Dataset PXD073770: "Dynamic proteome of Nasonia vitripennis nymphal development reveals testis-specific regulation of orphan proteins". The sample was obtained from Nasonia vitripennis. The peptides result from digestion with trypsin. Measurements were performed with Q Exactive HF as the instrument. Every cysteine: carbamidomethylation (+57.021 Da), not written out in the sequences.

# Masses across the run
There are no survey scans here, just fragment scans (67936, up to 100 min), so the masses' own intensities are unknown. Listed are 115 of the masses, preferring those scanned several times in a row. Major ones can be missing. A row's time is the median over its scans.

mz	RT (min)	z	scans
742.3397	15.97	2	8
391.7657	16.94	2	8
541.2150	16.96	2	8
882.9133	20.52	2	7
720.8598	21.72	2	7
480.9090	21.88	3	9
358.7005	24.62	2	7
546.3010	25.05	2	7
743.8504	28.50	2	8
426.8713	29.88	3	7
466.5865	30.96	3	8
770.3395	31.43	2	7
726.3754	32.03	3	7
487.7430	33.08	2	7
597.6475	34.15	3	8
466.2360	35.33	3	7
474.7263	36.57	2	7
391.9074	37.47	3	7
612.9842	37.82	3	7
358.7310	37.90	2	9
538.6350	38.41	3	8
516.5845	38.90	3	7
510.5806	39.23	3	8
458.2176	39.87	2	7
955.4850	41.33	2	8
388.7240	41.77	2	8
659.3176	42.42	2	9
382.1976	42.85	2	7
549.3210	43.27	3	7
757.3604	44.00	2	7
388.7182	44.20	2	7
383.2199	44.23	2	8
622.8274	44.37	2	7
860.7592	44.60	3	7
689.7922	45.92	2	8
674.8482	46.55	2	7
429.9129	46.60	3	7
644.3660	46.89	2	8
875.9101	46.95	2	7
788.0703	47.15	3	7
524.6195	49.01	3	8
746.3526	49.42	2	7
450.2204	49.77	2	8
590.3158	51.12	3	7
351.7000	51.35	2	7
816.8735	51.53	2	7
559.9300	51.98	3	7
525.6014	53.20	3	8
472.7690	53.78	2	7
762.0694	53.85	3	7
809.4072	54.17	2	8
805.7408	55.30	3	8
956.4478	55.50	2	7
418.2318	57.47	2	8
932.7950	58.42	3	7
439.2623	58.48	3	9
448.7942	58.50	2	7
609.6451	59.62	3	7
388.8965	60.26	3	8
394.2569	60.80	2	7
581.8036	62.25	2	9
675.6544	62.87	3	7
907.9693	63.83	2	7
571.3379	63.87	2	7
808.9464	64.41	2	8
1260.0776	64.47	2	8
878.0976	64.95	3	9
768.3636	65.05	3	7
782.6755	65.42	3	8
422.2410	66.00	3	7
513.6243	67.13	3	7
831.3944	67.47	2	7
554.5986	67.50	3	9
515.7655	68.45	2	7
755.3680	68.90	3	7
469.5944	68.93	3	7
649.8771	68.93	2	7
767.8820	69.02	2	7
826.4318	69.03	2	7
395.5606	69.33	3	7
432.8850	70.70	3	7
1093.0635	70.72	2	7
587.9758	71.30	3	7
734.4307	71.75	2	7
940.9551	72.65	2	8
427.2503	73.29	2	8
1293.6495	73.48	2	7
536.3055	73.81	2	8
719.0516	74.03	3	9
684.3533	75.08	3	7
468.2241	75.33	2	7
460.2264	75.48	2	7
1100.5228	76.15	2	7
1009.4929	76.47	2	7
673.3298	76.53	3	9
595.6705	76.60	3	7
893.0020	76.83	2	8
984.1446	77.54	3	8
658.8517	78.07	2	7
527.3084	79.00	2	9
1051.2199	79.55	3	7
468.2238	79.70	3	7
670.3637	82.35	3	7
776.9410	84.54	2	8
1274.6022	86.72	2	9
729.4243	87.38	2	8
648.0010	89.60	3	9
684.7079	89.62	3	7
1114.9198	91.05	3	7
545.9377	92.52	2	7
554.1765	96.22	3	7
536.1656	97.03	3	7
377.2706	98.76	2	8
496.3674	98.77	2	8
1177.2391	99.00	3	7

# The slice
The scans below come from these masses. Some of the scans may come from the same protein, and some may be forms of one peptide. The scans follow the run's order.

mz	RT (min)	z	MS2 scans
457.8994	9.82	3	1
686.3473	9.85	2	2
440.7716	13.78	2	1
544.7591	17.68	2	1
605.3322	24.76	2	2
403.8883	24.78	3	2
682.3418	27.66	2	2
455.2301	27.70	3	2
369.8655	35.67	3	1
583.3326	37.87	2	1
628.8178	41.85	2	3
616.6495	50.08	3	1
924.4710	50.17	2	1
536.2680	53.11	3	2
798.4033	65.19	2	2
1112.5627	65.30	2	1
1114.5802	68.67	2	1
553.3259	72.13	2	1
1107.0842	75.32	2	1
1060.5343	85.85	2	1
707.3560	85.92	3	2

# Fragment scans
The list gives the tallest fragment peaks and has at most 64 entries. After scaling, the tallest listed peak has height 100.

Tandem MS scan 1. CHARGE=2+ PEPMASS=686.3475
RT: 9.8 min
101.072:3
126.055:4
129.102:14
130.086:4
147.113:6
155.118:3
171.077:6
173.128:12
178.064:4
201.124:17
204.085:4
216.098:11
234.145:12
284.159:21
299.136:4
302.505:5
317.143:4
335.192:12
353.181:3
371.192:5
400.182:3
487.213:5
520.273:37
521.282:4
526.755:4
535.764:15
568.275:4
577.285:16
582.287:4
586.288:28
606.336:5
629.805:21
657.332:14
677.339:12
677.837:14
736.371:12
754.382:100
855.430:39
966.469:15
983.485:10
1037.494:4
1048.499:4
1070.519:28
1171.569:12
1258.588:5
Fragment matches:
101.072 imm Q
129.102 y1-H2O
130.086 y1-NH3
147.113 y1
173.128 a2
201.124 b2
216.098 int(SQ)
234.145 y2
284.159 b3-H2O
299.136 int(TSQ-H2O)
317.143 int(TSQ)
335.192 y3
371.192 b4-H2O
520.273 y5
526.755 y10-H2O++
535.764 y10++
577.285 y11-H2O++
586.288 y11++
629.805 y12++
657.332 y6
677.339 precursor-H2O++
677.837 precursor-NH3++
736.371 y7-H2O
754.382 y7
855.430 y8
966.469 y9-NH3
983.485 y9
1037.494 b10
1070.519 y10
1171.569 y11
1258.588 y12
Best match: LSTSQTPHGQTSK [99%]
Protein: carnitine O-palmitoyltransferase (100121693, A0A7M7TAB8)

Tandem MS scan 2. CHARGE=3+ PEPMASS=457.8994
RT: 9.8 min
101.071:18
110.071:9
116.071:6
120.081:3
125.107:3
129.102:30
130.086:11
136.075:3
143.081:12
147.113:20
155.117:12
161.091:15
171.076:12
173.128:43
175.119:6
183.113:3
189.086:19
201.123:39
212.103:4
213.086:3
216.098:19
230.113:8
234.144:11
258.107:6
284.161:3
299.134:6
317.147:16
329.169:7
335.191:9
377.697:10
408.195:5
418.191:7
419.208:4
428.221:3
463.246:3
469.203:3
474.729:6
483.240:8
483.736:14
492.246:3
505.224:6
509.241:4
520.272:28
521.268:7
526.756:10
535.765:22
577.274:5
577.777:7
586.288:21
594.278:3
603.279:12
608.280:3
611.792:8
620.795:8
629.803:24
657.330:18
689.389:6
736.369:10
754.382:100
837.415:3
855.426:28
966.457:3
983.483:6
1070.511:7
Same neutral mass as scan 1, in a different charge state and at about the same time. The peaks in common include that scan's y6, y7, y8, y9, y10, y10++, y11++ and y12++.
Fragment matches:
101.071 imm Q
110.071 imm H
129.102 y1-H2O
130.086 y1-NH3
147.113 y1
161.091 int(ST-CO)
171.076 int(ST-H2O)
173.128 a2
183.113 b2-H2O
189.086 int(ST)
201.123 b2
212.103 int(QT-H2O)
216.098 int(SQ)
230.113 int(QT)
234.144 y2
284.161 b3-H2O
299.134 int(TSQ-H2O)
317.147 int(TSQ)
329.169 y6++
335.191 y3
377.697 y7++
418.191 int(TSQT)
419.208 y8-H2O++
428.221 y8++
463.246 y4
483.240 y9-H2O++
483.736 y9-NH3++
492.246 y9++
520.272 y5
526.756 y10-H2O++
535.765 y10++
577.274 y11-H2O++
577.777 y11-NH3++
586.288 y11++
608.280 int(PHGQTS)
620.795 y12-H2O++
629.803 y12++
657.330 y6
736.369 y7-H2O
754.382 y7
837.415 y8-H2O
855.426 y8
966.457 y9-NH3
983.483 y9
1070.511 y10
Best match: LSTSQTPHGQTSK [99%]
Protein: carnitine O-palmitoyltransferase (100121693, A0A7M7TAB8)

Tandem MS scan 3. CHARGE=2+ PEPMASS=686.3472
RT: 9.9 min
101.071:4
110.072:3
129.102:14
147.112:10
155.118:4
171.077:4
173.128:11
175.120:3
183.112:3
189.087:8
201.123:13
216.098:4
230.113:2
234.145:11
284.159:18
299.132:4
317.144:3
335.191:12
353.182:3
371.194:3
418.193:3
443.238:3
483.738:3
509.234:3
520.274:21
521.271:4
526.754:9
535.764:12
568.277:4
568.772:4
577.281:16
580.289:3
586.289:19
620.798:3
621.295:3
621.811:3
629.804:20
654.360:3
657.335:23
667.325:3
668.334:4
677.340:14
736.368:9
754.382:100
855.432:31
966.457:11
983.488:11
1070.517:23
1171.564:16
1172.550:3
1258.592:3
The same precursor as scan 1 and at about the same time. Shared peaks include that scan's y8, y9, y10, y10++, y11, y11++, y12 and y12++.
Fragment matches:
101.071 imm Q
110.072 imm H
129.102 y1-H2O
147.112 y1
171.077 int(ST-H2O)
173.128 a2
183.112 b2-H2O
189.087 int(ST)
201.123 b2
216.098 int(SQ)
230.113 int(QT)
234.145 y2
284.159 b3-H2O
317.144 int(TSQ)
335.191 y3
371.194 b4-H2O
418.193 int(TSQT)
483.738 y9-NH3++
520.274 y5
526.754 y10-H2O++
535.764 y10++
577.281 y11-H2O++
586.289 y11++
620.798 y12-H2O++
621.295 y12-NH3++
629.804 y12++
657.335 y6
677.340 precursor-H2O++
736.368 y7-H2O
754.382 y7
855.432 y8
966.457 y9-NH3
983.488 y9
1070.517 y10
1171.564 y11
1258.592 y12
Best match: LSTSQTPHGQTSK [99%]
Protein: carnitine O-palmitoyltransferase (100121693, A0A7M7TAB8)

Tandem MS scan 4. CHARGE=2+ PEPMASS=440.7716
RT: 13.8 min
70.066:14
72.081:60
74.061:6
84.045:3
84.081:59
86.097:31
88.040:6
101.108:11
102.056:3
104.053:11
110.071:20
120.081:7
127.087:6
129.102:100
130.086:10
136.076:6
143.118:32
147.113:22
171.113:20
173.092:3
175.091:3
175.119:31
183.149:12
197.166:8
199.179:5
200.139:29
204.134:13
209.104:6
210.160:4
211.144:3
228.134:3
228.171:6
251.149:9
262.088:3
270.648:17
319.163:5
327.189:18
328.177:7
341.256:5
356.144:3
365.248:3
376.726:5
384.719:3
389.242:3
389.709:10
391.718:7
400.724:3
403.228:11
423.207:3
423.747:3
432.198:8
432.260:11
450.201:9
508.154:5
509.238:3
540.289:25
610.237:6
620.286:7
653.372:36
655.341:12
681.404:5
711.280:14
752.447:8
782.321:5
Fragment matches:
72.081 imm V
84.081 imm K-NH3
86.097 imm L/I
88.040 imm D
101.108 a1
110.071 imm H
175.119 y1
210.160 b2-H2O
211.144 b2-NH3
228.171 b2
270.648 y4++
327.189 y5++
341.256 b3
376.726 y6++
403.228 y3
432.260 precursor-NH3++
540.289 y4
653.372 y5
752.447 y6
Best match: KVLHIDR [99%]
Protein: Rab GDP dissociation inhibitor (A0A7M7Q2W4)
Probable co-eluting peptide: VATCMDGK (2+, m/z 441.20): y1 147.113, b2 171.113, y2 204.134, y3 319.163, y4 450.201, y6 711.280, y7 782.321

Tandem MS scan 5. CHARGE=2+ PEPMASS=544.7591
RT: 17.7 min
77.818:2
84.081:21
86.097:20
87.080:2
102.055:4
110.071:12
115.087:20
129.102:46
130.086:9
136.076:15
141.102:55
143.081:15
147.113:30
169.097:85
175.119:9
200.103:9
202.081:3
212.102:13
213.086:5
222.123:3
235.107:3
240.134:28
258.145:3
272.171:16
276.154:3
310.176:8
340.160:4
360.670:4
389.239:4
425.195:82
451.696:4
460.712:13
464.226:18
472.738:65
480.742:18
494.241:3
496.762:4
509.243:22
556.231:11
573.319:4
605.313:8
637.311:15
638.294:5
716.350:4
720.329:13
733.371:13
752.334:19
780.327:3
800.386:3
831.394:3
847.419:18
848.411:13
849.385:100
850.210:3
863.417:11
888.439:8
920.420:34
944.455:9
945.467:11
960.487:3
Fragment matches:
136.076 imm Y
141.102 a2
169.097 b2
175.119 y1
213.086 int(PD)
222.123 b3-H2O
240.134 b3
425.195 y7++
460.712 y8++
509.243 y4
637.311 y5
752.334 y6
849.385 y7
920.420 y8
Best match: APAPDQNYGR [99%]
Protein: Rab GDP dissociation inhibitor (A0A7M7Q2W4)
Probable co-eluting peptide: AAPNQTDIEK (2+, m/z 543.78): b2 143.081, y1 147.113, y2 276.154, y3 389.239, y5 605.313, y6 733.371, y7 847.419

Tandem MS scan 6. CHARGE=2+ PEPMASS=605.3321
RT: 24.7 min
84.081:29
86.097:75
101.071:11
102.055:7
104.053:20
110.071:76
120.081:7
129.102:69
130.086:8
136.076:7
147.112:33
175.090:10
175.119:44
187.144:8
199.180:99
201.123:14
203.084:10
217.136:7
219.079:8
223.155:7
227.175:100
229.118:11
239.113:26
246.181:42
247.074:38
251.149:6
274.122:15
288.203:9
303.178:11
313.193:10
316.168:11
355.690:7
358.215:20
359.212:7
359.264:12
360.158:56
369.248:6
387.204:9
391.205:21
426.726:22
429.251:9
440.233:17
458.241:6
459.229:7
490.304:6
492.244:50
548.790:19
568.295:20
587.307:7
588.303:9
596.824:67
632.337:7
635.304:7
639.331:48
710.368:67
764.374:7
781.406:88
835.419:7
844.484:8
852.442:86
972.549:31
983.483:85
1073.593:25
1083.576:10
Fragment matches:
86.097 imm L/I
101.071 imm Q
104.053 imm M
110.071 imm H
175.090 int(MA-CO)
175.119 y1
199.180 a2
203.084 int(MA)
227.175 b2
274.122 int(MAA)
303.178 y2
316.168 int(LMA)
355.690 y6++
358.215 b3
387.204 int(LMAA)
391.205 y7++
426.726 y8++
429.251 b4
440.233 y3
492.244 y9++
548.790 y10++
568.295 y4
639.331 y5
710.368 y6
764.374 y7-NH3
781.406 y7
835.419 y8-NH3
852.442 y8
983.483 y9
Best match: LLMAAAAQHQR [99%]
Protein: carnitine O-palmitoyltransferase (100121693, A0A7M7TAB8)

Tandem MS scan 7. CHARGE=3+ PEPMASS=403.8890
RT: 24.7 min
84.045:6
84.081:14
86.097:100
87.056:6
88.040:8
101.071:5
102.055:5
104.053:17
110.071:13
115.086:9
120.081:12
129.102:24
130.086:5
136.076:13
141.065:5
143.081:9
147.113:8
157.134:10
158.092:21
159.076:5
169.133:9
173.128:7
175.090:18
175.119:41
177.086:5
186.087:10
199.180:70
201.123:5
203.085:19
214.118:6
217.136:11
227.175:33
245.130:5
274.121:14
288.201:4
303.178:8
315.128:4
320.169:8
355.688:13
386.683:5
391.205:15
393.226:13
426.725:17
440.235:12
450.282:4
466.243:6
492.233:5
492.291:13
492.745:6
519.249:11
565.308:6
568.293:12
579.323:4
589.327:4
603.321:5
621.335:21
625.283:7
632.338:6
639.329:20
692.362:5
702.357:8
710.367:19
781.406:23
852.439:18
Same neutral mass as scan 6, in a different charge state and at about the same time. Recurring here: that scan's y4, y5, y6, y6++, y7, y7++, y8 and y8++.
Fragment matches:
84.045 imm Q-NH3
86.097 imm L/I
101.071 imm Q
104.053 imm M
110.071 imm H
115.086 int(AA-CO)
143.081 int(AA)
158.092 y1-NH3
175.090 int(MA-CO)
175.119 y1
199.180 a2
203.085 int(MA)
214.118 int(AAA)
217.136 int(LM-CO)
227.175 b2
245.130 int(LM)
274.121 int(MAA)
303.178 y2
320.169 y5++
355.688 y6++
391.205 y7++
426.725 y8++
440.235 y3
568.293 y4
639.329 y5
710.367 y6
781.406 y7
852.439 y8
Best match: LLMAAAAQHQR [99%]
Protein: carnitine O-palmitoyltransferase (100121693, A0A7M7TAB8)

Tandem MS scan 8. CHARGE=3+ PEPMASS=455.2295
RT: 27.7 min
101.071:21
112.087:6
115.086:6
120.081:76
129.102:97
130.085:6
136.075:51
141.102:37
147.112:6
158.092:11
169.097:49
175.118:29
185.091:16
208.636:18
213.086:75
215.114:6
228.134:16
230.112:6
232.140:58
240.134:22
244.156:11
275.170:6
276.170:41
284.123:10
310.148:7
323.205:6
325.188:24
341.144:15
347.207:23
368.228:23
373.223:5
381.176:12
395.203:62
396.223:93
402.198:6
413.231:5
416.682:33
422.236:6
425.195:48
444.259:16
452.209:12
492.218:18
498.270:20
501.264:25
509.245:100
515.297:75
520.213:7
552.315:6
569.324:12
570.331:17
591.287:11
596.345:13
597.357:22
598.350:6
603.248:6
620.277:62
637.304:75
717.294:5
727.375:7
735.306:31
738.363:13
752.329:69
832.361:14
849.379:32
Relative to scan 5, this peptide measures about 275.16 Da heavier. The peaks in common include scan 5's y1, y4, y5, y6, y7 and y7++. Moved by the same mass: scan 5's b2 to 444.259 (b4 here), b3 to 515.297 (b5 here).
Fragment matches:
101.071 imm Q
112.087 imm R-NH3
120.081 imm F
136.075 imm Y
141.102 int(AP-CO)
158.092 y1-NH3
169.097 int(AP)
175.118 y1
185.091 int(PD-CO)
213.086 int(PD)
215.114 y2-NH3
232.140 y2
240.134 int(APA)
276.170 b2
284.123 int(APD)
341.144 int(PDQ)
347.207 b3
368.228 int(KAPA)
381.176 int(PAPD)
395.203 y3
416.682 y7-NH3++
425.195 y7++
444.259 b4
492.218 y4-NH3
498.270 b5-NH3
509.245 y4
515.297 b5
620.277 y5-NH3
637.304 y5
727.375 b7
735.306 y6-NH3
752.329 y6
832.361 y7-NH3
849.379 y7
Best match: FKAPAPDQNYGR [98%]
Protein: Rab GDP dissociation inhibitor (A0A7M7Q2W4)

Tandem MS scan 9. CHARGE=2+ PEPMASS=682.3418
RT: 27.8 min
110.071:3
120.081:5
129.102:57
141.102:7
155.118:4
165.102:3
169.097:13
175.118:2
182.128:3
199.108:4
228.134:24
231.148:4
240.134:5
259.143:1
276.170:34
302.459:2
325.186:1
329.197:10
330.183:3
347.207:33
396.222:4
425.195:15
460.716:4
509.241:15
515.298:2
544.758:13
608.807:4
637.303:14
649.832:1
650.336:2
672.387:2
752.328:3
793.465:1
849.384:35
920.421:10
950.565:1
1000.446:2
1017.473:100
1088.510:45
Same neutral mass as scan 8, at another charge and at about the same time. Recurring here: scan 8's b3, b5, y1, y4, y5, y6, y7 and y7++.
Fragment matches:
120.081 imm F
141.102 int(AP-CO)
169.097 int(AP)
175.118 y1
240.134 int(APA)
259.143 b2-NH3
276.170 b2
329.197 b3-H2O
330.183 b3-NH3
347.207 b3
425.195 y7++
460.716 y8++
509.241 y4
515.298 b5
544.758 y10++
608.807 y11++
637.303 y5
752.328 y6
849.384 y7
920.421 y8
1000.446 y9-NH3
1017.473 y9
1088.510 y10
Best match: FKAPAPDQNYGR [99%]
Protein: Rab GDP dissociation inhibitor (A0A7M7Q2W4)

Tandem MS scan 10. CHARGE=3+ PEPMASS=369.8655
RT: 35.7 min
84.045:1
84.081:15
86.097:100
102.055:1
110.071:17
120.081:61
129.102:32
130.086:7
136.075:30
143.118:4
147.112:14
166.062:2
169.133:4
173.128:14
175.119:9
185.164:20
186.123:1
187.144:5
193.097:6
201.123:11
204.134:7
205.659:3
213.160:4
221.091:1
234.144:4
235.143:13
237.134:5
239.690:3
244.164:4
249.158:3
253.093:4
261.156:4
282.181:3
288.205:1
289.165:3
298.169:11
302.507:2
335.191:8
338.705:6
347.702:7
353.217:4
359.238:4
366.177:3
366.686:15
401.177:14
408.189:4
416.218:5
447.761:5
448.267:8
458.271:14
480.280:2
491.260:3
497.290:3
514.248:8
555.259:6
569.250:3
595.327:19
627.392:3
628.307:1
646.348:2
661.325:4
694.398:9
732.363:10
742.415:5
Fragment matches:
84.081 imm K-NH3
86.097 imm L/I
110.071 imm H
129.102 y1-H2O
130.086 y1-NH3
136.075 imm Y
147.112 y1
186.123 y2-H2O
204.134 y2
249.158 a2
366.177 int(HDL)
366.686 y6++
416.218 y7++
480.280 y4
628.307 b5
732.363 y6
Best match: IYVHDLYGK [99%]
Protein: carnitine O-palmitoyltransferase (100121693, A0A7M7TAB8)

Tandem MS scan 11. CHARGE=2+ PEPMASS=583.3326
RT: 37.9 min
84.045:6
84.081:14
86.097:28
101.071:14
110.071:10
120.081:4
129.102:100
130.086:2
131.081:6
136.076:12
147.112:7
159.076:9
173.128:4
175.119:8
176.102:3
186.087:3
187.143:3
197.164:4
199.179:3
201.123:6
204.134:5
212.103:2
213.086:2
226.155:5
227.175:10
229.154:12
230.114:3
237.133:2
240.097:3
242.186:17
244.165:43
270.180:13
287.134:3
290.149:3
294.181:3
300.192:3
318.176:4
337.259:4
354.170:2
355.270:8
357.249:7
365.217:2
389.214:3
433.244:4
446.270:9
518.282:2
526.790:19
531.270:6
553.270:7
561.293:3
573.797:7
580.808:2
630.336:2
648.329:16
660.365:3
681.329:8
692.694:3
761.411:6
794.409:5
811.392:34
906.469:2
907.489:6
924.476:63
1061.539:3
Fragment matches:
84.081 imm K-NH3
86.097 imm L/I
136.076 imm Y
175.119 y1
242.186 b2
294.181 b5-H2O++
337.259 b3-H2O
355.270 b3
446.270 y4
526.790 y9++
561.293 y5
648.329 y6
811.392 y7
906.469 y8-H2O
924.476 y8
Best match: IKLYSDSLAR [99%]
Protein: Rab GDP dissociation inhibitor (A0A7M7Q2W4)
Probable co-eluting peptide: TGQTVVVHYTGTLANGK (3+, m/z 582.64): y1 147.112, b2 159.076, y2 204.134, b3 287.134, y3 318.176, y4 389.214, y7 660.365, y8 761.411, y10 1061.539

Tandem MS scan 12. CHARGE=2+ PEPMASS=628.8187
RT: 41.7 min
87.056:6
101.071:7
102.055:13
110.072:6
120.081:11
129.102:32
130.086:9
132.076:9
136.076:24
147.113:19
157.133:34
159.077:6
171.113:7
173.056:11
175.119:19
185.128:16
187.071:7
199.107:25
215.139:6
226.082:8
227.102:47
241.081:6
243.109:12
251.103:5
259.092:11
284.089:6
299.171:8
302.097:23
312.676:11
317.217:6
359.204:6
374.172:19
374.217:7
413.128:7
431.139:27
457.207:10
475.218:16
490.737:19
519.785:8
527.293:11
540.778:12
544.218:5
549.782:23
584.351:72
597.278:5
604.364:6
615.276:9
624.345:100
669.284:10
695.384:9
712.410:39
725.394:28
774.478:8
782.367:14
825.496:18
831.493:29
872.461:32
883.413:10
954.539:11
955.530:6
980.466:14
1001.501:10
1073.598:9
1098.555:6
Fragment matches:
102.055 imm E
120.081 imm F
159.077 b2
175.119 y1
312.676 y6++
359.204 y3
374.172 int(PEF)
475.218 int(TPEF)
527.293 y5
540.778 y10-H2O++
549.782 y10++
615.276 b6-H2O
624.345 y6
725.394 y7
872.461 y8
1001.501 y9
1098.555 y10
Best match: GTPEFTPPAPSR [99%]
Protein: carnitine O-palmitoyltransferase (100121693, A0A7M7TAB8)
Probable co-eluting peptide: AINQGGLTSVAVK (2+, m/z 629.36): y1 147.113, b2 185.128, b3 299.171, y3 317.217, y6 604.364, y9 831.493, y11 1073.598

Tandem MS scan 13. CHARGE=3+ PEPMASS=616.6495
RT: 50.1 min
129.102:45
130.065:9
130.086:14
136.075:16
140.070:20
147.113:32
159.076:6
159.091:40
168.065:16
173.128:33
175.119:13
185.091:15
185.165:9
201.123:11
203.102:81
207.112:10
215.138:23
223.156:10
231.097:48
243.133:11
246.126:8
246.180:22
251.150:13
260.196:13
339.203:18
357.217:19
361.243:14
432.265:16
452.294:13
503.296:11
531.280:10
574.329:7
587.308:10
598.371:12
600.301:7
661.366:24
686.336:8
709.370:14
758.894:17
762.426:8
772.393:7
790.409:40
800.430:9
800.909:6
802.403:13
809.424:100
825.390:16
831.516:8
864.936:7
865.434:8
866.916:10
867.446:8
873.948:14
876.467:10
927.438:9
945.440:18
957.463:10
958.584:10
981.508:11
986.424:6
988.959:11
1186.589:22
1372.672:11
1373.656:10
Fragment matches:
129.102 y1-H2O
130.086 y1-NH3
147.113 y1
159.076 int(SA)
159.091 imm W
173.128 int(TV-CO)
201.123 int(TV)
203.102 a2
215.138 int(TI)
231.097 b2
243.133 int(IE)
246.180 y2
432.265 y3
503.296 y4
574.329 y5
587.308 b5
661.366 y6
709.370 y12++
758.894 y13++
772.393 y7-H2O
790.409 y7
800.430 y14-H2O++
800.909 y14-NH3++
809.424 y14++
864.936 y15-H2O++
865.434 y15-NH3++
873.948 y15++
927.438 b8-H2O
945.440 b8
Best match: TETVRPCTIESAAWVK [99%]
Protein: carnitine O-palmitoyltransferase (100121693, A0A7M7TAB8)

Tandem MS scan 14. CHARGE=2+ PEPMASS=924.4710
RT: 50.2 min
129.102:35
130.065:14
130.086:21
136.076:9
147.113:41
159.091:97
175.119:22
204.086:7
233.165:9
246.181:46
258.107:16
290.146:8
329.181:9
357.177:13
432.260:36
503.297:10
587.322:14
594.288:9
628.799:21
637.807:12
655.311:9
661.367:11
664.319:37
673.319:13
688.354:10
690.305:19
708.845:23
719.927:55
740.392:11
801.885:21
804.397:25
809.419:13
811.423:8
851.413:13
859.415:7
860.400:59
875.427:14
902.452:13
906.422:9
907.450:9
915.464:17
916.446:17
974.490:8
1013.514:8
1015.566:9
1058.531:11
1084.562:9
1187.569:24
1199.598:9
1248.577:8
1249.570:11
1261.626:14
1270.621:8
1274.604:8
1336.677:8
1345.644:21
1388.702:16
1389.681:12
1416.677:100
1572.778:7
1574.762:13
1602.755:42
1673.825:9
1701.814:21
The same neutral mass as scan 13, at another charge and at about the same time. Recurring here: scan 13's b5, y1, y2, y3, y4, y6 and y14++.
Fragment matches:
129.102 y1-H2O
130.086 y1-NH3
147.113 y1
159.091 imm W
246.181 y2
432.260 y3
503.297 y4
587.322 b5
594.288 b10++
628.799 b11-H2O++
637.807 b11++
661.367 y6
664.319 b12-H2O++
673.319 b12++
708.845 b13++
801.885 b14++
809.419 y14++
851.413 b15++
915.464 precursor-H2O++
1058.531 b9
1187.569 b10
1261.626 y11
1274.604 b11
1345.644 b12
1416.677 b13
1574.762 a14
1602.755 b14
1673.825 a15
1701.814 b15
Best match: TETVRPCTIESAAWVK [99%]
Protein: carnitine O-palmitoyltransferase (100121693, A0A7M7TAB8)
Probable co-eluting peptide: AADVLQNCVAPM(ox)VQDAK (2+, m/z 923.44): b3 258.107, b4 357.177, y8 875.427, y9 974.490, y11 1248.577

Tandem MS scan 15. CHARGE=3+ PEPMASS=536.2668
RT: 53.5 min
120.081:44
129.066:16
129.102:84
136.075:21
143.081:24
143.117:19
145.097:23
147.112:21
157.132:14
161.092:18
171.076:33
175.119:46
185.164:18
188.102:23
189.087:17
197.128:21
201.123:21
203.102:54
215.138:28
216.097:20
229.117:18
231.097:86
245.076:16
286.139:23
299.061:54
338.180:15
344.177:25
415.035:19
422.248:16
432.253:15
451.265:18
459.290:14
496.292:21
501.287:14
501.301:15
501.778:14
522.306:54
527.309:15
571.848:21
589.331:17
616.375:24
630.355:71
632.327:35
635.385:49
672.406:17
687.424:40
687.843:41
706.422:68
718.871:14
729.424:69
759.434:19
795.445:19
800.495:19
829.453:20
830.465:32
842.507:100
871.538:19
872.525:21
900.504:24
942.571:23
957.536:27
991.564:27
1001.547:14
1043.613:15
Fragment matches:
120.081 imm F
136.075 imm Y
175.119 y1
188.102 a2
216.097 b2
338.180 y2
422.248 y7++
451.265 y3
501.287 y9++
522.306 y4
632.327 y11++
635.385 y5
687.843 y12-NH3++
706.422 y6
900.504 y8
1001.547 y9
Best match: NTQDFTGHALALYR [90%]
Protein: Rab GDP dissociation inhibitor (A0A7M7Q2W4)

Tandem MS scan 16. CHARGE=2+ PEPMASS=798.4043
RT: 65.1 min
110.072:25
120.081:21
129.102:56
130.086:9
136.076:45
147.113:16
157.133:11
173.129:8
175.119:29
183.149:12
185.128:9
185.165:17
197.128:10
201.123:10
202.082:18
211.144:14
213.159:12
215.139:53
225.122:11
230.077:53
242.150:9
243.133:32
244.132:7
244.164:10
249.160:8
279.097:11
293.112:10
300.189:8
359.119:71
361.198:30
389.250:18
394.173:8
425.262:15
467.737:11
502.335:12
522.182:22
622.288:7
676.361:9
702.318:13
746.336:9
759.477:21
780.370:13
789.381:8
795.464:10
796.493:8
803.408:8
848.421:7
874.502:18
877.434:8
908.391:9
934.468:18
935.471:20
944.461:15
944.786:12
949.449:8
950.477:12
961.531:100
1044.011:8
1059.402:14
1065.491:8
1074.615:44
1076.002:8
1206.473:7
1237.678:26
Fragment matches:
136.076 imm Y
173.129 int(IS-CO)
175.119 y1
185.165 int(VI-CO)
197.128 int(IT-H2O)
201.123 int(IS)
202.082 a2
213.159 int(VI)
215.139 int(IT)
230.077 b2
293.112 int(EY)
359.119 b3
389.250 y3
502.335 y4
522.182 b4
759.477 y7
874.502 y8
961.531 y9
1074.615 y10
1237.678 y11
Best match: NDEYISDSAVITIR [90%]
Protein: Rab GDP dissociation inhibitor (A0A7M7Q2W4)

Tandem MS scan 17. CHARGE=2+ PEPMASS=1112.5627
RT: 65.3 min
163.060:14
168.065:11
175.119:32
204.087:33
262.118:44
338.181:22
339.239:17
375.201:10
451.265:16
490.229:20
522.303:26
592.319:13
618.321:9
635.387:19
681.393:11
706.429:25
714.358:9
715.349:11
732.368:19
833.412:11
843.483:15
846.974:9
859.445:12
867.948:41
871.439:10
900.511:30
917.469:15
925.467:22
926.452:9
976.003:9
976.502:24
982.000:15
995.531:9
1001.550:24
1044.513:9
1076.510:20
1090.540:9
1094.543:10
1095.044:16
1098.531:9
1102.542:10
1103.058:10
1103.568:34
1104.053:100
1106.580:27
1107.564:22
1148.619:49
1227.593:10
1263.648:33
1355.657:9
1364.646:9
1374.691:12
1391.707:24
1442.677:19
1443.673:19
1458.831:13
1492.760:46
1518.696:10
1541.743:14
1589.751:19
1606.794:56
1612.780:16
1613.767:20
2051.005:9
Against scan 15, this peptide measures about 617.33 Da heavier. The peaks in common include scan 15's y1, y2, y3, y4, y5, y6, y8 and y9. Shifted by that mass: scan 15's b2 to 833.412 (b7 here).
Fragment matches:
175.119 y1
262.118 b2
338.181 y2
375.201 b3
451.265 y3
490.229 b4
522.303 y4
618.321 b5
635.387 y5
706.429 y6
714.358 b6-H2O
732.368 b6
833.412 b7
843.483 y7
867.948 y15++
900.511 y8
925.467 y16++
982.000 y17++
1001.550 y9
1076.510 b9
1104.053 precursor-NH3++
1148.619 y10
1263.648 y11
1374.691 y12-NH3
1391.707 y12
1492.760 y13
1518.696 b13
1606.794 y14
Best match: FNLDKNTQDFTGHALALYR [99%]
Protein: Rab GDP dissociation inhibitor (A0A7M7Q2W4)

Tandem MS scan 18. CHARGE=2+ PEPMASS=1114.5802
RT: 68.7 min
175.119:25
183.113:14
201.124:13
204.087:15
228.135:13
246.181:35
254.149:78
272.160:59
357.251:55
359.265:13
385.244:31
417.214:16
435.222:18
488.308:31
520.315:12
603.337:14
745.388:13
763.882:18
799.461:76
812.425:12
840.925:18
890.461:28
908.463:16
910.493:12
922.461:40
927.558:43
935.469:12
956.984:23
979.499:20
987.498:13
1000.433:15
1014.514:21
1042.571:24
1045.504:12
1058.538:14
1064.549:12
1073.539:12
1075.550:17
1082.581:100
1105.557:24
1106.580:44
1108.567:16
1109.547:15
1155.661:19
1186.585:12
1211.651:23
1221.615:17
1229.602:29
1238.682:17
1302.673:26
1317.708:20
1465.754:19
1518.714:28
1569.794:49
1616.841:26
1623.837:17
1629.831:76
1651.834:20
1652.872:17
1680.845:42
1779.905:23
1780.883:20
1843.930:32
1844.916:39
Fragment matches:
183.113 b2-H2O
201.124 b2
246.181 y2
254.149 b3-H2O
272.160 b3
357.251 a4
359.265 y3
385.244 b4
435.222 int(SAIY)
488.308 y4
603.337 y5
745.388 b8-H2O
763.882 b14++
799.461 y7
812.425 y14++
840.925 y15++
890.461 y16-CH4SO++
908.463 b9-H2O
922.461 y16++
927.558 y8
935.469 b17++
1014.514 y18++
1042.571 y9
1082.581 precursor-CH4SO++
1105.557 precursor-H2O++
1155.661 y10
1186.585 b11
1302.673 y11
1465.754 y12
1623.837 y14
1680.845 y15
1843.930 y16
Best match: LSAIYGGTYM(ox)LDKPVDEIVK [99%]
Protein: Rab GDP dissociation inhibitor (A0A7M7Q2W4)

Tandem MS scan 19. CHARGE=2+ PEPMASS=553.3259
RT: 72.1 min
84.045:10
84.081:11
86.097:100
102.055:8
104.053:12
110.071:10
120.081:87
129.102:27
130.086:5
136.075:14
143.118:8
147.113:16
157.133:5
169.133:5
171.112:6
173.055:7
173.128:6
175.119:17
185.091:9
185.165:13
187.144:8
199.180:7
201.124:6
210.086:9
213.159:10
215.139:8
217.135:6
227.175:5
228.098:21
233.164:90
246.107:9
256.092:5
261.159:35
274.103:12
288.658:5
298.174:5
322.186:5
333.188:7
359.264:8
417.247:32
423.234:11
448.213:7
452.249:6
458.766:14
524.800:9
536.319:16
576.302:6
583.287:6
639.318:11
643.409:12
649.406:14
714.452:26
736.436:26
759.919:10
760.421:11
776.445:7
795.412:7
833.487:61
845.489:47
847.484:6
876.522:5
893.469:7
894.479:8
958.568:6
Fragment matches:
84.081 imm K-NH3
86.097 imm L/I
104.053 imm M
120.081 imm F
129.102 y1-H2O
130.086 y1-NH3
143.118 int(GL-CO)
147.113 y1
171.112 int(GL)
185.165 int(LV-CO)
199.180 int(LL-CO)
213.159 int(LV)
227.175 int(LL)
233.164 a2
261.159 b2
359.264 y3
643.409 y6
714.452 y7
845.489 y8
958.568 y9
Best match: FLMANGLLVK [99%]
Protein: Rab GDP dissociation inhibitor (A0A7M7Q2W4)
Probable co-eluting peptide: DGTPSLLTFR (2+, m/z 553.80): b2 173.055, y1 175.119, b3 274.103, y2 322.186, y3 423.234, y4 536.319, y5 649.406, y6 736.436, y7 833.487

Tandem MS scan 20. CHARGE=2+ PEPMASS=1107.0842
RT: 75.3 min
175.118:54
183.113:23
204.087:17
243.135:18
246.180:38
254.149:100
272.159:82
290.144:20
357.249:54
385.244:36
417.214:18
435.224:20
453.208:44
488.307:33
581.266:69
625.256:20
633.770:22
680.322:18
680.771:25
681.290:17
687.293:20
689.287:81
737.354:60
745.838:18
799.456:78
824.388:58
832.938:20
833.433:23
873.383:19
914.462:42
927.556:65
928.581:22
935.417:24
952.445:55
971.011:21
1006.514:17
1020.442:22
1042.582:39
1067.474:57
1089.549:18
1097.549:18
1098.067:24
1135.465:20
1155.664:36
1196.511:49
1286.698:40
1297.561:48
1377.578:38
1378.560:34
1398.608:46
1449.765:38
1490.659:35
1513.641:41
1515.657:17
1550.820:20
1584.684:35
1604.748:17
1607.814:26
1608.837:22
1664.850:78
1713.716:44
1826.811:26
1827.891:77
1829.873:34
Fragment matches:
183.113 b2-H2O
246.180 y2
254.149 b3-H2O
272.159 b3
357.249 a4
385.244 b4
435.224 int(SAIY)
488.307 y4
799.456 y7
832.938 y15++
833.433 y15++ isotope
914.462 y16++
927.556 y8
971.011 y17++
1006.514 y18++
1042.582 y9
1098.067 precursor-NH3++
1155.664 y10
1286.698 y11
1449.765 y12
1550.820 y13
1607.814 y14
1664.850 y15
1827.891 y16
Best match: LSAIYGGTYMLDKPVDEIVK via the M+1 peak [99%]
Protein: Rab GDP dissociation inhibitor (A0A7M7Q2W4)

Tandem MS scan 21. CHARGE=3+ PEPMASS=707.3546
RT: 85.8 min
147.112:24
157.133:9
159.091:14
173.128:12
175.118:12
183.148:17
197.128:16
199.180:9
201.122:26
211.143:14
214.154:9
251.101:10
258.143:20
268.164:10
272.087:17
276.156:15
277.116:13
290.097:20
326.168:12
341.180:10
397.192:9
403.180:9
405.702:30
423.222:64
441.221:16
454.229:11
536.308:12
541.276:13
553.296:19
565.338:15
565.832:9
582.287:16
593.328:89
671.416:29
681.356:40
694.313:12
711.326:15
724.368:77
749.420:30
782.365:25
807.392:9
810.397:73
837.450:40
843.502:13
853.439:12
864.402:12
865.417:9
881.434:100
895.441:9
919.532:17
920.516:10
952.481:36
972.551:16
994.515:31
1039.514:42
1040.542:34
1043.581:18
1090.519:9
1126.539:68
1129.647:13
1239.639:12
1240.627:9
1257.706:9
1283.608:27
Fragment matches:
147.112 y1
173.128 int(LS-CO)
183.148 int(PI-CO)
197.128 b2
201.122 int(LS)
211.143 int(PI)
258.143 y2-H2O
272.087 int(SSD-H2O)
276.156 y2
277.116 int(FE)
290.097 int(SSD)
326.168 int(PID)
403.180 int(LSSD)
423.222 y3
454.229 int(PIDQ)
536.308 y4
553.296 b5
582.287 int(PIDQQ)
593.328 y5
681.356 b6
711.326 int(PIDQQE)
724.368 y6
810.397 b7
837.450 y7
853.439 a8
864.402 b8-NH3
881.434 b8
952.481 y8
994.515 b9
1039.514 y9
1126.539 y10
1283.608 b12
Best match: VPIDQQEALSSDLMGIFEK [98%]
Protein: Rab GDP dissociation inhibitor (A0A7M7Q2W4)

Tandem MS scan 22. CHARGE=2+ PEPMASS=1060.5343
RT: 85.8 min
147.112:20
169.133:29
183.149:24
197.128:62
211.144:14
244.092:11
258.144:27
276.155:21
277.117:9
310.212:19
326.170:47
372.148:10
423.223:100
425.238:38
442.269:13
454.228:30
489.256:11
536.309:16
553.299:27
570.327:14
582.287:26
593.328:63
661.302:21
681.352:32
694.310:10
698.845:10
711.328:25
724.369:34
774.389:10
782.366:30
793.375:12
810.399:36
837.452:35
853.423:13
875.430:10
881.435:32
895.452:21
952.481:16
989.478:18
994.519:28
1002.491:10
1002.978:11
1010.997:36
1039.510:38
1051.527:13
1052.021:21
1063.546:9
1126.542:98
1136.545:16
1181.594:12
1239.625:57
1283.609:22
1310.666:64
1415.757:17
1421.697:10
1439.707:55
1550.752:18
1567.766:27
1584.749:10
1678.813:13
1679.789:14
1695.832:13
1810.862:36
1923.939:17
The same neutral mass as scan 21, in a different charge state and at about the same time. Recurring here: that scan's y3, y4, y5, y6, y7, y8, y9 and y10.
Fragment matches:
147.112 y1
169.133 a2
183.149 int(PI-CO)
197.128 b2
211.144 int(PI)
244.092 int(DQ)
258.144 y2-H2O
276.155 y2
277.117 int(FE)
310.212 b3
326.170 int(PID)
372.148 int(DQQ)
423.223 y3
425.238 b4
454.228 int(PIDQ)
536.309 y4
553.299 b5
582.287 int(PIDQQ)
593.328 y5
681.352 b6
711.328 int(PIDQQE)
724.369 y6
793.375 b7-NH3
810.399 b7
837.452 y7
881.435 b8
952.481 y8
994.519 b9
1002.491 y18-NH3++
1010.997 y18++
1039.510 y9
1051.527 precursor-H2O++
1052.021 precursor-NH3++
1063.546 b10-H2O
1126.542 y10
1239.625 y11
1283.609 b12
1310.666 y12
1421.697 y13-H2O
1439.707 y13
1550.752 y14-NH3
1567.766 y14
1584.749 b15
1695.832 y15
1810.862 y16
1923.939 y17
Best match: VPIDQQEALSSDLMGIFEK [99%]
Protein: Rab GDP dissociation inhibitor (A0A7M7Q2W4)

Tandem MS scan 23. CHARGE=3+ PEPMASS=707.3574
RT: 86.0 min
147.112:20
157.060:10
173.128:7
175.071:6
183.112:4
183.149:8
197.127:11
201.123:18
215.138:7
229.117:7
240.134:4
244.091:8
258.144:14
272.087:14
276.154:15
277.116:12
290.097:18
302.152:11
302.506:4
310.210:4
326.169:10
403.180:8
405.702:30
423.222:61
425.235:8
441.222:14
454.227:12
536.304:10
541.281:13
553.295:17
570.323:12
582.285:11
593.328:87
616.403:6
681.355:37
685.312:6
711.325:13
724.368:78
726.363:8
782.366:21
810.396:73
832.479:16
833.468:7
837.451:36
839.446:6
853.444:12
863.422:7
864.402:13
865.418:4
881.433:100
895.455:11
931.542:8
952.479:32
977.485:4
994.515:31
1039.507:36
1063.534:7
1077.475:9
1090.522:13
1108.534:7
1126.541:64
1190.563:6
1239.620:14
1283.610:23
Same neutral mass as scan 22, in a different charge state and at about the same time. The peaks in common include that scan's y4, y5, y6, y7, y8, y9, y10 and y11.
Fragment matches:
147.112 y1
157.060 int(SS-H2O)
173.128 int(LS-CO)
175.071 int(SS)
183.112 int(LS-H2O)
197.127 b2
201.123 int(LS)
229.117 int(ID)
244.091 int(DQ)
258.144 y2-H2O
272.087 int(SSD-H2O)
276.154 y2
277.116 int(FE)
290.097 int(SSD)
302.152 int(LMG)
310.210 b3
326.169 int(PID)
403.180 int(LSSD)
423.222 y3
425.235 b4
454.227 int(PIDQ)
536.304 y4
553.295 b5
582.285 int(PIDQQ)
593.328 y5
681.355 b6
711.325 int(PIDQQE)
724.368 y6
810.396 b7
837.451 y7
853.444 a8
863.422 b8-H2O
864.402 b8-NH3
881.433 b8
952.479 y8
977.485 b9-NH3
994.515 b9
1039.507 y9
1063.534 b10-H2O
1108.534 y10-H2O
1126.541 y10
1239.620 y11
1283.610 b12
Best match: VPIDQQEALSSDLMGIFEK [95%]
Protein: Rab GDP dissociation inhibitor (A0A7M7Q2W4)

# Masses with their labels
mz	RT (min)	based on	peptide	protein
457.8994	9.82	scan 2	LSTSQTPHGQTSK	carnitine O-palmitoyltransferase (A0A7M7TAB8)
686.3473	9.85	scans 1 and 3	LSTSQTPHGQTSK	carnitine O-palmitoyltransferase (A0A7M7TAB8)
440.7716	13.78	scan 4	KVLHIDR	Rab GDP dissociation inhibitor (A0A7M7Q2W4)
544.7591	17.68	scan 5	APAPDQNYGR	Rab GDP dissociation inhibitor (A0A7M7Q2W4)
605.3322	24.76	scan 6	LLMAAAAQHQR	carnitine O-palmitoyltransferase (A0A7M7TAB8)
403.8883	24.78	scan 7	LLMAAAAQHQR	carnitine O-palmitoyltransferase (A0A7M7TAB8)
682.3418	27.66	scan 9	FKAPAPDQNYGR	Rab GDP dissociation inhibitor (A0A7M7Q2W4)
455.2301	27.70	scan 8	FKAPAPDQNYGR	Rab GDP dissociation inhibitor (A0A7M7Q2W4)
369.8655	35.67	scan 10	IYVHDLYGK	carnitine O-palmitoyltransferase (A0A7M7TAB8)
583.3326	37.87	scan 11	IKLYSDSLAR	Rab GDP dissociation inhibitor (A0A7M7Q2W4)
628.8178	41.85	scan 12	GTPEFTPPAPSR	carnitine O-palmitoyltransferase (A0A7M7TAB8)
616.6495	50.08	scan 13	TETVRPCTIESAAWVK	carnitine O-palmitoyltransferase (A0A7M7TAB8)
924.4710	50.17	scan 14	TETVRPCTIESAAWVK	carnitine O-palmitoyltransferase (A0A7M7TAB8)
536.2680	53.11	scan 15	NTQDFTGHALALYR	Rab GDP dissociation inhibitor (A0A7M7Q2W4)
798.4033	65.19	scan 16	NDEYISDSAVITIR	Rab GDP dissociation inhibitor (A0A7M7Q2W4)
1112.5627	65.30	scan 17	FNLDKNTQDFTGHALALYR	Rab GDP dissociation inhibitor (A0A7M7Q2W4)
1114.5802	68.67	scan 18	LSAIYGGTYM(ox)LDKPVDEIVK	Rab GDP dissociation inhibitor (A0A7M7Q2W4)
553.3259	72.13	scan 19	FLMANGLLVK	Rab GDP dissociation inhibitor (A0A7M7Q2W4)
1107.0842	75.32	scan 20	LSAIYGGTYMLDKPVDEIVK via the M+1 peak	Rab GDP dissociation inhibitor (A0A7M7Q2W4)
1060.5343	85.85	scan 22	VPIDQQEALSSDLMGIFEK	Rab GDP dissociation inhibitor (A0A7M7Q2W4)
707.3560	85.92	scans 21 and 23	VPIDQQEALSSDLMGIFEK	Rab GDP dissociation inhibitor (A0A7M7Q2W4)

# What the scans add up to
- Scans 1, 2, 3, 6, 7, 10, 12, 13 and 14: 5 peptides of carnitine O-palmitoyltransferase (100121693, A0A7M7TAB8). These scans cover residues 525-536, 567-575, 621-636, 651-661 and 703-715 of its 798 residues.
- Scans 4, 5, 8, 9, 11, 15, 16, 17, 18, 19, 20, 21, 22 and 23: 10 peptides of Rab GDP dissociation inhibitor (A0A7M7Q2W4). These scans cover residues 29-35, 56-67, 79-88, 118-136, 174-206, 208-217 and 240-259 of its 442 residues.